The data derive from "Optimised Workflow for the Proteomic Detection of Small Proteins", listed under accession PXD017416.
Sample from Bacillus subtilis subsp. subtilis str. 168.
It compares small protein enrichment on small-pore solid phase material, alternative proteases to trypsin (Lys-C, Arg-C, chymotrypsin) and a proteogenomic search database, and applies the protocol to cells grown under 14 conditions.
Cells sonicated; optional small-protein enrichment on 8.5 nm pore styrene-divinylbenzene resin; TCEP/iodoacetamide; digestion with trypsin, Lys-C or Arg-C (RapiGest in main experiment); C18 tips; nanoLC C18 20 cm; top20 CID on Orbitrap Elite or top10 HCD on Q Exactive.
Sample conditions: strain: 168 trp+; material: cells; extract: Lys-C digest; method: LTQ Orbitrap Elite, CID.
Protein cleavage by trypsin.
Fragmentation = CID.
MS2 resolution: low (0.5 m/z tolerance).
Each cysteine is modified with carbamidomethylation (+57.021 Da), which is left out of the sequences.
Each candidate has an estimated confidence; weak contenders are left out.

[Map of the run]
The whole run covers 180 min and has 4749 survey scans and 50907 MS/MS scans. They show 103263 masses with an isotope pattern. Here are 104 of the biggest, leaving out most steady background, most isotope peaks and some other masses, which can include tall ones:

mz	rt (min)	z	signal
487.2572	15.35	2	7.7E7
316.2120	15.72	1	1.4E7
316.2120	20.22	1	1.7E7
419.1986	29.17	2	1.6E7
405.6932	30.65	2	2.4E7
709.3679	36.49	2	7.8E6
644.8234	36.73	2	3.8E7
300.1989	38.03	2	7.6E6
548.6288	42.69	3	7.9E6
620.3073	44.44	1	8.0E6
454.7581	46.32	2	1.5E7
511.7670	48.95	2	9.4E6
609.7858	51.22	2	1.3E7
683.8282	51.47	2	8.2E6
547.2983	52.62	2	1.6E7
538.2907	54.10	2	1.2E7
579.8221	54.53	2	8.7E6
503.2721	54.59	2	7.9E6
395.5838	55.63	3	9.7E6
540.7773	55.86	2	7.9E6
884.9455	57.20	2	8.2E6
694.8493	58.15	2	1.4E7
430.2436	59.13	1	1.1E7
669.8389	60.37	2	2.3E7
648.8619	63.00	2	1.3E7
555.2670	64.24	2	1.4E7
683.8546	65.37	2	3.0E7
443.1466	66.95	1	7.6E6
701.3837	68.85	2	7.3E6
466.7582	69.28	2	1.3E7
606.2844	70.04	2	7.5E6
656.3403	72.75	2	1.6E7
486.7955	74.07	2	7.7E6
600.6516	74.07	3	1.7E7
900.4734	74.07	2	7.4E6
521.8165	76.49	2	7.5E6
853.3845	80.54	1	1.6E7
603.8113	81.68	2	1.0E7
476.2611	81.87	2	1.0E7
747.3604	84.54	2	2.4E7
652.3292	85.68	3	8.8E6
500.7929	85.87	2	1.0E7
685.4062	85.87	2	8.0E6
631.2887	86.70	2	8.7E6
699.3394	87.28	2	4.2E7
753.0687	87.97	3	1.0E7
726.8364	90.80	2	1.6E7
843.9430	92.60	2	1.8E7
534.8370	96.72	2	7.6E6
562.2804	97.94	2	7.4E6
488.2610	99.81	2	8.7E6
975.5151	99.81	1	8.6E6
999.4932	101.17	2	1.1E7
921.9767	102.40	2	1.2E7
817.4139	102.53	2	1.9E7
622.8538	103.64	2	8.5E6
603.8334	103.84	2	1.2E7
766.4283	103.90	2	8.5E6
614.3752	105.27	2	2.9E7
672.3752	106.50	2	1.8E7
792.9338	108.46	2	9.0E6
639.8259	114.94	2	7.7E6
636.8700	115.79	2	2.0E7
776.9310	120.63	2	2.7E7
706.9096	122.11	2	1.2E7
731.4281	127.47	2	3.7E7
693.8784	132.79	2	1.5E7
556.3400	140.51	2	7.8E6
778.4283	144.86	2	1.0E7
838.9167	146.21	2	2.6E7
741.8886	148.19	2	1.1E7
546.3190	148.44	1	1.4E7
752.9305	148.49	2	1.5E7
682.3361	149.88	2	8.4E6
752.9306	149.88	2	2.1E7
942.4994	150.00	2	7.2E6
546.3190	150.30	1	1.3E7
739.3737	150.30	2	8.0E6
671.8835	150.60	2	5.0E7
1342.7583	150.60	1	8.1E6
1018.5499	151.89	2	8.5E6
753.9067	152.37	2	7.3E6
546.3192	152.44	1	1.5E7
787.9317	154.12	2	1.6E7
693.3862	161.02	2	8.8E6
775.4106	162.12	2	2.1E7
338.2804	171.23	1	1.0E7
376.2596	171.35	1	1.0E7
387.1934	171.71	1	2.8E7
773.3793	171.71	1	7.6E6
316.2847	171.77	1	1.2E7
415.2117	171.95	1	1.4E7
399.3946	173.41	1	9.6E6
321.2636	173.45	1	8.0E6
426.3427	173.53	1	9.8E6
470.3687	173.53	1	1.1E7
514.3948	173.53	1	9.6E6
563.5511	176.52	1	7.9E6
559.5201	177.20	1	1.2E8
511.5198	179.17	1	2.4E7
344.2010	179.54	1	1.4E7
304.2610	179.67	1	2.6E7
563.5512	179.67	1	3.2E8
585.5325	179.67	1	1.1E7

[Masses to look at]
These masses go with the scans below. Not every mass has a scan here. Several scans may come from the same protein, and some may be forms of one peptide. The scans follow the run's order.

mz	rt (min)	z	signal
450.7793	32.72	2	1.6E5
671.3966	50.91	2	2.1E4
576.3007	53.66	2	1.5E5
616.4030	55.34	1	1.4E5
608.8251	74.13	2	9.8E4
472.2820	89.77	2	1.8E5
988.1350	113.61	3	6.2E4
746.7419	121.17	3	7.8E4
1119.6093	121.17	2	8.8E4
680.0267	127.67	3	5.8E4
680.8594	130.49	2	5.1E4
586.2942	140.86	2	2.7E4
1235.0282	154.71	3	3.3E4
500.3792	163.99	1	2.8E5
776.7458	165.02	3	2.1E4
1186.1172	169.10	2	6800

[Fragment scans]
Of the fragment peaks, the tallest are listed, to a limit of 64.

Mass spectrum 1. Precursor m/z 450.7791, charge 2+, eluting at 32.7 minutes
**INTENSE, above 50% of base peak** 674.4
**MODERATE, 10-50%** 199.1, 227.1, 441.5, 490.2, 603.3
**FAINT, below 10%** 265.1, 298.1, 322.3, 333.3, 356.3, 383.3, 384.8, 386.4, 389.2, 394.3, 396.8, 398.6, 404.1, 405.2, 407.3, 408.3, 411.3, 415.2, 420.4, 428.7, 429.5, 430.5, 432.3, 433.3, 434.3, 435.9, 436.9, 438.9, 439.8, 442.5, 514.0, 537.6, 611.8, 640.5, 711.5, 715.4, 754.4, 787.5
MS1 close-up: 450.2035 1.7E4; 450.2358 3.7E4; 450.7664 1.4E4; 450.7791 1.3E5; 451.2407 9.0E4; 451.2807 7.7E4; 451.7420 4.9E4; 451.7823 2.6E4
Proposed peptides:
1) IIAITNQK, secure, 99%
Source protein: Sporulation initiation inhibitor protein Soj (soj, P37522)
Matched peaks: 199.1 a(2)+, 227.1 b(2)+, 298.1 b(3)+, 383.3 a(4)+, 389.2 y(3)+, 411.3 b(4)+, 441.5 parent-H2O++, 490.2 y(4)+, 603.3 y(5)+, 674.4 y(6)+, 787.5 y(7)+

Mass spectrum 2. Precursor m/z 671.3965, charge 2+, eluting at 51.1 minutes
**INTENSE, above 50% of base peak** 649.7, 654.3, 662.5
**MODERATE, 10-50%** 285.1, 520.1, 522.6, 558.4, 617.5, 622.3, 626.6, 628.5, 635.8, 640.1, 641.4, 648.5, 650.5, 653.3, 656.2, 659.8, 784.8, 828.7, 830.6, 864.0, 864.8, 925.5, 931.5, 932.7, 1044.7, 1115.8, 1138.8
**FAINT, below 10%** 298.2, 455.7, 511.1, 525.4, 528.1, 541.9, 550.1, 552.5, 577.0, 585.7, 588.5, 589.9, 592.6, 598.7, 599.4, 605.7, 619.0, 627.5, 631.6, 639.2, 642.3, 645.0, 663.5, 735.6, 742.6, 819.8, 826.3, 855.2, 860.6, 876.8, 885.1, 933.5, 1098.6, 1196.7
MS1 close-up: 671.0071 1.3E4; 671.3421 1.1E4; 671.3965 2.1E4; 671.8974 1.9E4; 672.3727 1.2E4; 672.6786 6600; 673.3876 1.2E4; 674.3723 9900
Relative to scan 1, this peptide measures about 441.23 Da heavier. The peaks in common include that scan's b(3)+. Shifted by that mass: scan 1's y(3)+ to 830.6 (y(8)+ here), y(4)+ to 931.5 (y(9)+ here), y(5)+ to 1044.7 (y(10)+ here), y(6)+ to 1115.8 (y(11)+ here).
Proposed peptides:
1) IIAITNQK(+43.01)GGVGK, favoured, 75%
Source protein: Sporulation initiation inhibitor protein Soj (soj, P37522), if the peptide is right
Matched peaks: 298.2 b(3)+, 558.4 y(11)++, 588.5 y(6)+, 626.6 b(6)+, 662.5 parent-H2O++, 830.6 y(8)+, 925.5 b(8)+, 931.5 y(9)+, 932.7 y(9)+ M+1, 1044.7 y(10)+, 1098.6 y(11)-NH3+, 1115.8 y(11)+, 1138.8 b(11)+

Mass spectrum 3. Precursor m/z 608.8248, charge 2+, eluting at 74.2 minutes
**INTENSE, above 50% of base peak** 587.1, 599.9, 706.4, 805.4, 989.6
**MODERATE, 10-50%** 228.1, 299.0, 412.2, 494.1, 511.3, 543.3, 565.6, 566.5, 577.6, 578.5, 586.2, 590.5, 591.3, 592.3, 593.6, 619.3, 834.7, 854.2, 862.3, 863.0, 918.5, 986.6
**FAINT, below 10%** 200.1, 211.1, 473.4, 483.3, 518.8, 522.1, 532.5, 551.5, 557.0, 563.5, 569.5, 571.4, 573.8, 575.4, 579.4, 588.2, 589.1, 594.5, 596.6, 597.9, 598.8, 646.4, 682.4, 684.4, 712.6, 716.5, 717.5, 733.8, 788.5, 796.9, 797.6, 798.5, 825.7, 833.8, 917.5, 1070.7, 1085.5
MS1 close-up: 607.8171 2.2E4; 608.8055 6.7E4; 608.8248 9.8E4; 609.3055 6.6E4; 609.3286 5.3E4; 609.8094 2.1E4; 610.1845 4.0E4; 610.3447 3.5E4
Proposed peptides:
1) NLALVSDDIEK, secure, 99%
Source protein: Response regulator aspartate phosphatase A (rapA, Q00828)
Matched peaks: 200.1 a(2)+, 211.1 b(2)-NH3+, 228.1 b(2)+, 299.0 b(3)+, 412.2 b(4)+, 483.3 a(5)+, 511.3 b(5)+, 599.9 parent-H2O++, 619.3 y(5)+, 706.4 y(6)+, 805.4 y(7)+, 918.5 y(8)+, 989.6 y(9)+, 1085.5 y(10)-NH3+

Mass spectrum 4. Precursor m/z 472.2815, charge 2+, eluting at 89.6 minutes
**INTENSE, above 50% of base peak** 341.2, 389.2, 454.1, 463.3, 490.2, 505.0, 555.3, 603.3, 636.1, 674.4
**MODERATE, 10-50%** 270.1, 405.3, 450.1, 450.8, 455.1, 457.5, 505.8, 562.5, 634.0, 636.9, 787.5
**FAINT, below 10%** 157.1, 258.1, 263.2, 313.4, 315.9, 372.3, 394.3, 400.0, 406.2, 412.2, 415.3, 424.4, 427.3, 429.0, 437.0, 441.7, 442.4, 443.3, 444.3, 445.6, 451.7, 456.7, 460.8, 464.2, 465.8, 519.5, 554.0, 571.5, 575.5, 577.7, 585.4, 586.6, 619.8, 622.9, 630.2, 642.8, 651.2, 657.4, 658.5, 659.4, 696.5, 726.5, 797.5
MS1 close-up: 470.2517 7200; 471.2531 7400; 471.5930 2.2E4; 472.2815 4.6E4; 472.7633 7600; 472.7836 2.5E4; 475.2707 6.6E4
Relative to scan 1, this peptide measures about 43.00 Da heavier. Recurring here: scan 1's y(3)+, y(4)+, y(5)+, y(6)+ and y(7)+. Shifted by that mass: scan 1's b(2)+ to 270.1, b(3)+ to 341.2, b(4)+ to 454.1.
Proposed peptides:
1) (+43.01)-IIAITNQK, probable, 90%
Source protein: Sporulation initiation inhibitor protein Soj (soj, P37522)
Matched peaks: 157.1 b(1)+, 258.1 y(2)-NH3+, 270.1 b(2)+, 341.2 b(3)+, 389.2 y(3)+, 394.3 y(7)++, 454.1 b(4)+, 455.1 b(4)+ M+1, 463.3 parent-H2O++, 490.2 y(4)+, 555.3 b(5)+, 603.3 y(5)+, 674.4 y(6)+, 787.5 y(7)+, 797.5 b(7)+

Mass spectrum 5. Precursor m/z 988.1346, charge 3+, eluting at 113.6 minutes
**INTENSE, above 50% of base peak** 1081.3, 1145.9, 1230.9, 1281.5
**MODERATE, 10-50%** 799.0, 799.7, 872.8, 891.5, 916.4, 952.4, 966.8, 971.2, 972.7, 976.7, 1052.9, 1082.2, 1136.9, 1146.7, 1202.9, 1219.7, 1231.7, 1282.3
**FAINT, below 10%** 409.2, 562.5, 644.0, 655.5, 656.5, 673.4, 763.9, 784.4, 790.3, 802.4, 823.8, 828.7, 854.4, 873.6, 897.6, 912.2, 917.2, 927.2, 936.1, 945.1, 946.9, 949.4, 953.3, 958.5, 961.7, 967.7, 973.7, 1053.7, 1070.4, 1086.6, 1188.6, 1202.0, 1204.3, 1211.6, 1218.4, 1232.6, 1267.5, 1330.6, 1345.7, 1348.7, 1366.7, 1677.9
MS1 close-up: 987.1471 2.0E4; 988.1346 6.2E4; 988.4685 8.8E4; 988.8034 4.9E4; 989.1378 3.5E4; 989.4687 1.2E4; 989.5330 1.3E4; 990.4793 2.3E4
Proposed peptides:
1) SGEQTGIEGCLSFPNVYGDVTRADYVK, secure, 99%
Source protein: Peptide deformylase 1 (defA, P94462)
Matched peaks: 409.2 y(3)+, 562.5 y(10)++, 644.0 y(11)++, 673.4 b(7)+, 784.4 b(8)-H2O+, 799.0 y(14)++, 802.4 b(8)+, 872.8 y(15)++, 916.4 y(16)++, 972.7 y(17)++, 1052.9 y(18)++, 1081.3 y(19)++, 1136.9 y(20)-H2O++ or y(20)-NH3++, 1145.9 y(20)++, 1202.0 y(21)++, 1219.7 b(12)+, 1230.9 y(22)++, 1281.5 y(23)++, 1366.7 b(13)+

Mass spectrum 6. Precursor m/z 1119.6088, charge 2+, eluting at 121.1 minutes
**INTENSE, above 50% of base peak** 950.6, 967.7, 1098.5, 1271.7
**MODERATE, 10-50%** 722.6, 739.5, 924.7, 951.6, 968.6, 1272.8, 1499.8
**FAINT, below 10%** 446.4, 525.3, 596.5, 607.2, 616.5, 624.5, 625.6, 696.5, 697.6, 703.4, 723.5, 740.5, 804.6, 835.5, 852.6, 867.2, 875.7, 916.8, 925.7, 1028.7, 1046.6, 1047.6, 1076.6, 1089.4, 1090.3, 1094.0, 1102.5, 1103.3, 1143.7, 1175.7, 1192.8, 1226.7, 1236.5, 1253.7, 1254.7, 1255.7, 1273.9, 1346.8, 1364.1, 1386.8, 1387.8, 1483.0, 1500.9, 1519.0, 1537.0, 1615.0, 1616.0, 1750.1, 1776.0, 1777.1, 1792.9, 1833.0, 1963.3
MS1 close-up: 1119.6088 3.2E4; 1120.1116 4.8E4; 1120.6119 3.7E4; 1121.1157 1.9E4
Proposed peptides:
1) (+43.01)-RVLLVDIDPQGNATSGLGIEK, favoured, 75%
Source protein: Sporulation initiation inhibitor protein Soj (soj, P37522), if the peptide is right
Matched peaks: 446.4 y(4)+, 525.3 b(4)+, 616.5 y(6)+, 624.5 b(5)+, 703.4 y(7)+, 722.6 b(6)-NH3+, 723.5 b(6)-NH3+ M+1, 739.5 b(6)+, 740.5 b(6)+ M+1, 804.6 y(8)+, 835.5 b(7)-NH3+, 852.6 b(7)+, 875.7 y(9)+, 950.6 b(8)-NH3+, 951.6 b(8)-NH3+ M+1, 967.7 b(8)+, 968.6 b(8)+ M+1, 1175.7 b(10)-NH3+, 1192.8 b(10)+, 1253.7 y(13)-H2O+, 1271.7 y(13)+, 1272.8 y(13)+ M+1, 1346.8 b(12)-NH3+, 1386.8 y(14)+, 1387.8 y(14)+ M+1, 1499.8 y(15)+, 1500.9 y(15)+ M+1, 1615.0 y(16)+, 1616.0 y(16)+ M+1

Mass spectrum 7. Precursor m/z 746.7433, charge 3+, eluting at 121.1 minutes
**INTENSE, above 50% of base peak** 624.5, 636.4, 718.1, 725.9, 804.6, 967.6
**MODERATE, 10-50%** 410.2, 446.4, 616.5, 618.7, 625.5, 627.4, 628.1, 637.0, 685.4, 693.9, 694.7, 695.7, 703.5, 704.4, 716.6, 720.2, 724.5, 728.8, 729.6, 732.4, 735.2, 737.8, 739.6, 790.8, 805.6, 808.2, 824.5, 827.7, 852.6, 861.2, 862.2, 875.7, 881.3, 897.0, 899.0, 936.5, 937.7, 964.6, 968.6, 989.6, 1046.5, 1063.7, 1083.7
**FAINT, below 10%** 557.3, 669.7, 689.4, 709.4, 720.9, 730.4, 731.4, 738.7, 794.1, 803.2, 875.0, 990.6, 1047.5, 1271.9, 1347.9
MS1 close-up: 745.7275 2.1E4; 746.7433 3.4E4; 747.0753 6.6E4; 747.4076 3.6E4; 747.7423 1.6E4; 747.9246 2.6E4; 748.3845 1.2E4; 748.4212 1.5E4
Proposed peptides:
1) (+43.01)-RVLLVDIDPQGNATSGLGIEK, favoured, 75%
Source protein: Sporulation initiation inhibitor protein Soj (soj, P37522), if the peptide is right
Matched peaks: 446.4 y(4)+, 616.5 y(6)+, 624.5 b(5)+, 636.4 y(13)++, 693.9 y(14)++, 703.5 y(7)+, 704.4 y(7)+ M+1, 718.1 b(13)++, 739.6 b(6)+, 804.6 y(8)+, 805.6 y(8)+ M+1, 808.2 y(16)++, 852.6 b(7)+, 897.0 b(17)++, 967.6 b(8)+, 968.6 b(8)+ M+1, 989.6 y(10)+, 990.6 y(10)+ M+1, 1046.5 y(11)+ or b(20)++, 1271.9 y(13)+

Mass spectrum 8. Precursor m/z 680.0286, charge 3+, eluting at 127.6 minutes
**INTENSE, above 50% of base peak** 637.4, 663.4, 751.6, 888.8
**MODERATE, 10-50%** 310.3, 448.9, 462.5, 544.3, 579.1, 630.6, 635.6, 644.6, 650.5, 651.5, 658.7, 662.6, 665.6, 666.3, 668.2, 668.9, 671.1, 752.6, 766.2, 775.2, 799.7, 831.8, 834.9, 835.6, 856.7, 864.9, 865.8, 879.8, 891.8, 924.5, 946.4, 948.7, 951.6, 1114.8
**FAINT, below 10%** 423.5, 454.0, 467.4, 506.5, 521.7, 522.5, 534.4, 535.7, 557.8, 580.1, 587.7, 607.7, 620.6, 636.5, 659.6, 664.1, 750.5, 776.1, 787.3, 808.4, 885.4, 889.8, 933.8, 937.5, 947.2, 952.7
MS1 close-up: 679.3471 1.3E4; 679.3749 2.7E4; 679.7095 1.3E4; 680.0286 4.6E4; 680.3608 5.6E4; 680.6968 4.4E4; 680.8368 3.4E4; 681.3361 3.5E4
Proposed peptides:
1) FDNLPHSIYSLTQVLYK, secure, 99%
Source protein: Response regulator aspartate phosphatase A (rapA, Q00828)
Matched peaks: 310.3 y(2)+, 423.5 y(3)+, 454.0 b(8)-H2O++, 467.4 y(8)-H2O++, 522.5 y(4)+, 544.3 b(9)++, 557.8 y(9)++, 635.6 b(11)-H2O++, 644.6 b(11)++, 650.5 y(5)+, 751.6 y(6)+, 752.6 y(6)+ M+1, 775.2 y(13)++, 808.4 b(14)++, 831.8 y(14)++, 864.9 b(15)++, 888.8 y(15)++, 924.5 b(8)+, 946.4 y(16)++ or b(16)++, 951.6 y(8)+, 952.7 y(8)+ M+1, 1114.8 y(9)+

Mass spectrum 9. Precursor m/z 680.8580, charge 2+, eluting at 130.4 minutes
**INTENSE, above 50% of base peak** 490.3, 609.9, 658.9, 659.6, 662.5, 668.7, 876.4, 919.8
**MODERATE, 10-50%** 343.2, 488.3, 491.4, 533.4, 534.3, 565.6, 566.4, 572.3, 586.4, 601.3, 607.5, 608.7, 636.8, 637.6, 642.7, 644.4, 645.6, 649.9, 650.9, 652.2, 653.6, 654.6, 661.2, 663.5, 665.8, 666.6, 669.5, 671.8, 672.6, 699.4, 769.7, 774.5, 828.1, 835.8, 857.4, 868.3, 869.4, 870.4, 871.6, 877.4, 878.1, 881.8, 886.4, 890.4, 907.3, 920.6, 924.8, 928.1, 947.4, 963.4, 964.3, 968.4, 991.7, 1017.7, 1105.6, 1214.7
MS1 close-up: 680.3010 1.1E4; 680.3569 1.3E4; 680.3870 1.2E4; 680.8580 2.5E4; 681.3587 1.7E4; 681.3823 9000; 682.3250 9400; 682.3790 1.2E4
Proposed peptides:
1) (+43.01)-VLNDPETFLAAK, outside chance, 35%
2) AALSQVEWLESK, outside chance, 15%
Different peptides fit this precursor.
Source protein: Uncharacterized HTH-type transcriptional regulator YqaE (yqaE, P45902), if the peptide is right
Matched peaks (best match): 609.9 y(11)++, 671.8 parent-H2O++, 876.4 y(8)+, 877.4 y(8)+ M+1, 991.7 y(9)+, 1105.6 y(10)+, 1214.7 b(11)+

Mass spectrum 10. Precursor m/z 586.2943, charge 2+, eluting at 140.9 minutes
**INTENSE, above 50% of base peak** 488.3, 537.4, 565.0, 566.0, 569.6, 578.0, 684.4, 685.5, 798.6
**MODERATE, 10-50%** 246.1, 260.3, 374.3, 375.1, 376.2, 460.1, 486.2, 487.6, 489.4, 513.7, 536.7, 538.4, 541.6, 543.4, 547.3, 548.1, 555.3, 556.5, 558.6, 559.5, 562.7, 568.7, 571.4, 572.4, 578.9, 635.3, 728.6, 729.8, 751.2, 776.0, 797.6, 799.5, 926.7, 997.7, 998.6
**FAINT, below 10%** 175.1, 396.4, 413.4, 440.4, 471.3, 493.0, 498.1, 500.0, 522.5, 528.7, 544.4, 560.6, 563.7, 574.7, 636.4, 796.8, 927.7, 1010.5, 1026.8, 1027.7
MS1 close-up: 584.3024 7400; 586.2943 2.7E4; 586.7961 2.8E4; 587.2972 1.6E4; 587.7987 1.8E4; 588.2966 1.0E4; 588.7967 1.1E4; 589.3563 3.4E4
Proposed peptides:
1) (+43.01)-MAEIFYNLK, probable, 90%
Source protein: Response regulator aspartate phosphatase A (rapA, Q00828)
Matched peaks: 175.1 b(1)+, 246.1 b(2)+, 260.3 y(2)+, 374.3 y(3)+, 375.1 b(3)+, 376.2 b(3)+ M+1, 488.3 b(4)+, 489.4 b(4)+ M+1, 537.4 y(4)+, 538.4 y(4)+ M+1, 635.3 b(5)+, 636.4 b(5)+ M+1, 684.4 y(5)+, 797.6 y(6)+, 798.6 b(6)+, 799.5 b(6)+ M+1, 926.7 y(7)+, 927.7 y(7)+ M+1, 997.7 y(8)+

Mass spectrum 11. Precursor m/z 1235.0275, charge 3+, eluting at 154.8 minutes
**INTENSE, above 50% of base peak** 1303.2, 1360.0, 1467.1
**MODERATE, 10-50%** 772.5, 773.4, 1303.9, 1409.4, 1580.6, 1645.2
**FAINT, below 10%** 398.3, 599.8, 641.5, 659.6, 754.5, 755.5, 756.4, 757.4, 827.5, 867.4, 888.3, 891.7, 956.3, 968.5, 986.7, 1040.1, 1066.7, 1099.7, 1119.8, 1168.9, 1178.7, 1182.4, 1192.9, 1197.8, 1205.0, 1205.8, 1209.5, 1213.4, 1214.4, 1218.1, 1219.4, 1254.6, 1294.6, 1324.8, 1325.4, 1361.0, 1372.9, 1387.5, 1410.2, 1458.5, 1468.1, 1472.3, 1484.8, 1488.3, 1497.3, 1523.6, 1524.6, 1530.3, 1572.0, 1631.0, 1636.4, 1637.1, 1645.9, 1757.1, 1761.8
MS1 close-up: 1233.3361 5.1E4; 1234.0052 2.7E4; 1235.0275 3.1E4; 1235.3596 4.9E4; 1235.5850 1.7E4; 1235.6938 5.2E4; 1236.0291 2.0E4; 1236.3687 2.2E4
Proposed peptides:
1) (+43.01)-ATTVENLDVIPATIQLAGAEIELVPTISREVRLK, outside chance, 25%
Source protein: Sporulation initiation inhibitor protein Soj (soj, P37522), if the peptide is right
Matched peaks: 599.8 y(10)++, 772.5 b(7)+, 891.7 y(15)++, 968.5 b(9)-H2O+, 986.7 b(9)+, 1099.7 b(10)+, 1303.2 y(24)++, 1530.3 b(29)++

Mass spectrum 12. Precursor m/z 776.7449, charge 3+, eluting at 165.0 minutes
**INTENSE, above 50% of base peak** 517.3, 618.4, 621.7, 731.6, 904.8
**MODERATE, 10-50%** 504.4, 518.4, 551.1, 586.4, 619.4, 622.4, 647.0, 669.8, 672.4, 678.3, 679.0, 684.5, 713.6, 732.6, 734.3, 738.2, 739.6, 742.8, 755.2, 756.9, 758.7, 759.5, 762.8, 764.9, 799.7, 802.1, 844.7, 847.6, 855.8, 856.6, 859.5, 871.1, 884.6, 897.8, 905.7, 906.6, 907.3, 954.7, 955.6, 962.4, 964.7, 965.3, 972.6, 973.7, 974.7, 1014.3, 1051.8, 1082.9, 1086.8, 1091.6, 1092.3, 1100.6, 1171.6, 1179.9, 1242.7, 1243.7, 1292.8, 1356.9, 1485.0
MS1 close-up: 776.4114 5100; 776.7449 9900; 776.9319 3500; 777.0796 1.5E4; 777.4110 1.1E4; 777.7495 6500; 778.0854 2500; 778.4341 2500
Proposed peptides:
1) DGEVTDEILQAALEIITEQLK, secure, 99%
Source protein: Uncharacterized HTH-type transcriptional regulator YqaE (yqaE, P45902)
Matched peaks: 517.3 y(4)+, 518.4 y(4)+ M+1, 551.1 b(10)++, 586.4 b(11)++, 618.4 y(5)+, 619.4 y(5)+ M+1, 621.7 b(12)++, 678.3 b(13)++, 713.6 y(6)-H2O+, 731.6 y(6)+, 732.6 y(6)+ M+1, 799.7 b(15)++, 844.7 y(7)+, 859.5 b(8)+, 897.8 b(17)-H2O++, 906.6 b(17)++, 955.6 y(8)-H2O+ or y(17)-H2O++, 964.7 y(17)++, 972.6 b(9)+, 973.7 y(8)+, 974.7 y(8)+ M+1, 1014.3 y(18)++, 1086.8 y(9)+, 1091.6 b(20)++, 1100.6 b(10)+, 1171.6 b(11)+, 1242.7 b(12)+, 1243.7 b(12)+ M+1, 1356.9 y(12)+, 1485.0 b(14)+

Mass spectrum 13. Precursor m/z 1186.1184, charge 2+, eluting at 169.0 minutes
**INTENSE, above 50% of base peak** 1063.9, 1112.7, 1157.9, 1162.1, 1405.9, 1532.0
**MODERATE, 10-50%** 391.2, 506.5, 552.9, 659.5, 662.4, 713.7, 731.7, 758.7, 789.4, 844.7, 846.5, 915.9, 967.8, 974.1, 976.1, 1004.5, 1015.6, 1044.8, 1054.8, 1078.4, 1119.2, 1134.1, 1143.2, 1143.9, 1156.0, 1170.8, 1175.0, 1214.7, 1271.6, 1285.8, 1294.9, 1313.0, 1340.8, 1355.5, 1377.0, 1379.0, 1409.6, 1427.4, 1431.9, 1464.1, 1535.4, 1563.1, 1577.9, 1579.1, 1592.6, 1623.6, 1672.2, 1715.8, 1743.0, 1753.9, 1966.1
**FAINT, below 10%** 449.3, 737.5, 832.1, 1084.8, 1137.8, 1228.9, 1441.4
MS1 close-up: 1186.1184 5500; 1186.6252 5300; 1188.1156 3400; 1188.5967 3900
Proposed peptides:
1) (+43.01)-DGEVTDEILQAALEIITEQLK, uncertain, 40%
Source protein: Uncharacterized HTH-type transcriptional regulator YqaE (yqaE, P45902), if the peptide is right
Matched peaks: 731.7 y(6)+, 789.4 b(7)+, 844.7 y(7)+, 1015.6 b(9)+, 1157.9 y(10)+, 1214.7 b(11)+, 1228.9 y(11)+, 1285.8 b(12)+, 1753.9 b(16)+, 1966.1 b(18)-H2O+

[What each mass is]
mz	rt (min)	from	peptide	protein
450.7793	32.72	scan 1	IIAITNQK	soj
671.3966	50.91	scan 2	IIAITNQK(+43.01)GGVGK (uncertain)	soj, if the peptide is right
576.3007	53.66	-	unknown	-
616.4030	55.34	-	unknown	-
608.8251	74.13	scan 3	NLALVSDDIEK	rapA
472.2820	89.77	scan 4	(+43.01)-IIAITNQK	soj
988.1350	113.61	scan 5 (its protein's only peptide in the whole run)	SGEQTGIEGCLSFPNVYGDVTRADYVK	defA (rests on one peptide)
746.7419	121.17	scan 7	(+43.01)-RVLLVDIDPQGNATSGLGIEK (uncertain)	soj, if the peptide is right
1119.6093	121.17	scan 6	(+43.01)-RVLLVDIDPQGNATSGLGIEK (uncertain)	soj, if the peptide is right
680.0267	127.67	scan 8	FDNLPHSIYSLTQVLYK	rapA
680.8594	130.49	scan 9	(+43.01)-VLNDPETFLAAK (only a guess)	yqaE, if the peptide is right
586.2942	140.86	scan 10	(+43.01)-MAEIFYNLK	rapA
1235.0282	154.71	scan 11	(+43.01)-ATTVENLDVIPATIQLAGAEIELVPTISREVRLK (only a guess)	soj, if the peptide is right
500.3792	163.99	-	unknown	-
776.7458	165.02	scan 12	DGEVTDEILQAALEIITEQLK	yqaE
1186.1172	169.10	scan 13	(+43.01)-DGEVTDEILQAALEIITEQLK (only a guess)	yqaE, if the peptide is right

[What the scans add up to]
- Scans 3, 8 and 10: 3 peptides of Response regulator aspartate phosphatase A (rapA, Q00828). These scans cover residues 130-140, 147-155 and 257-273 of its 378 residues.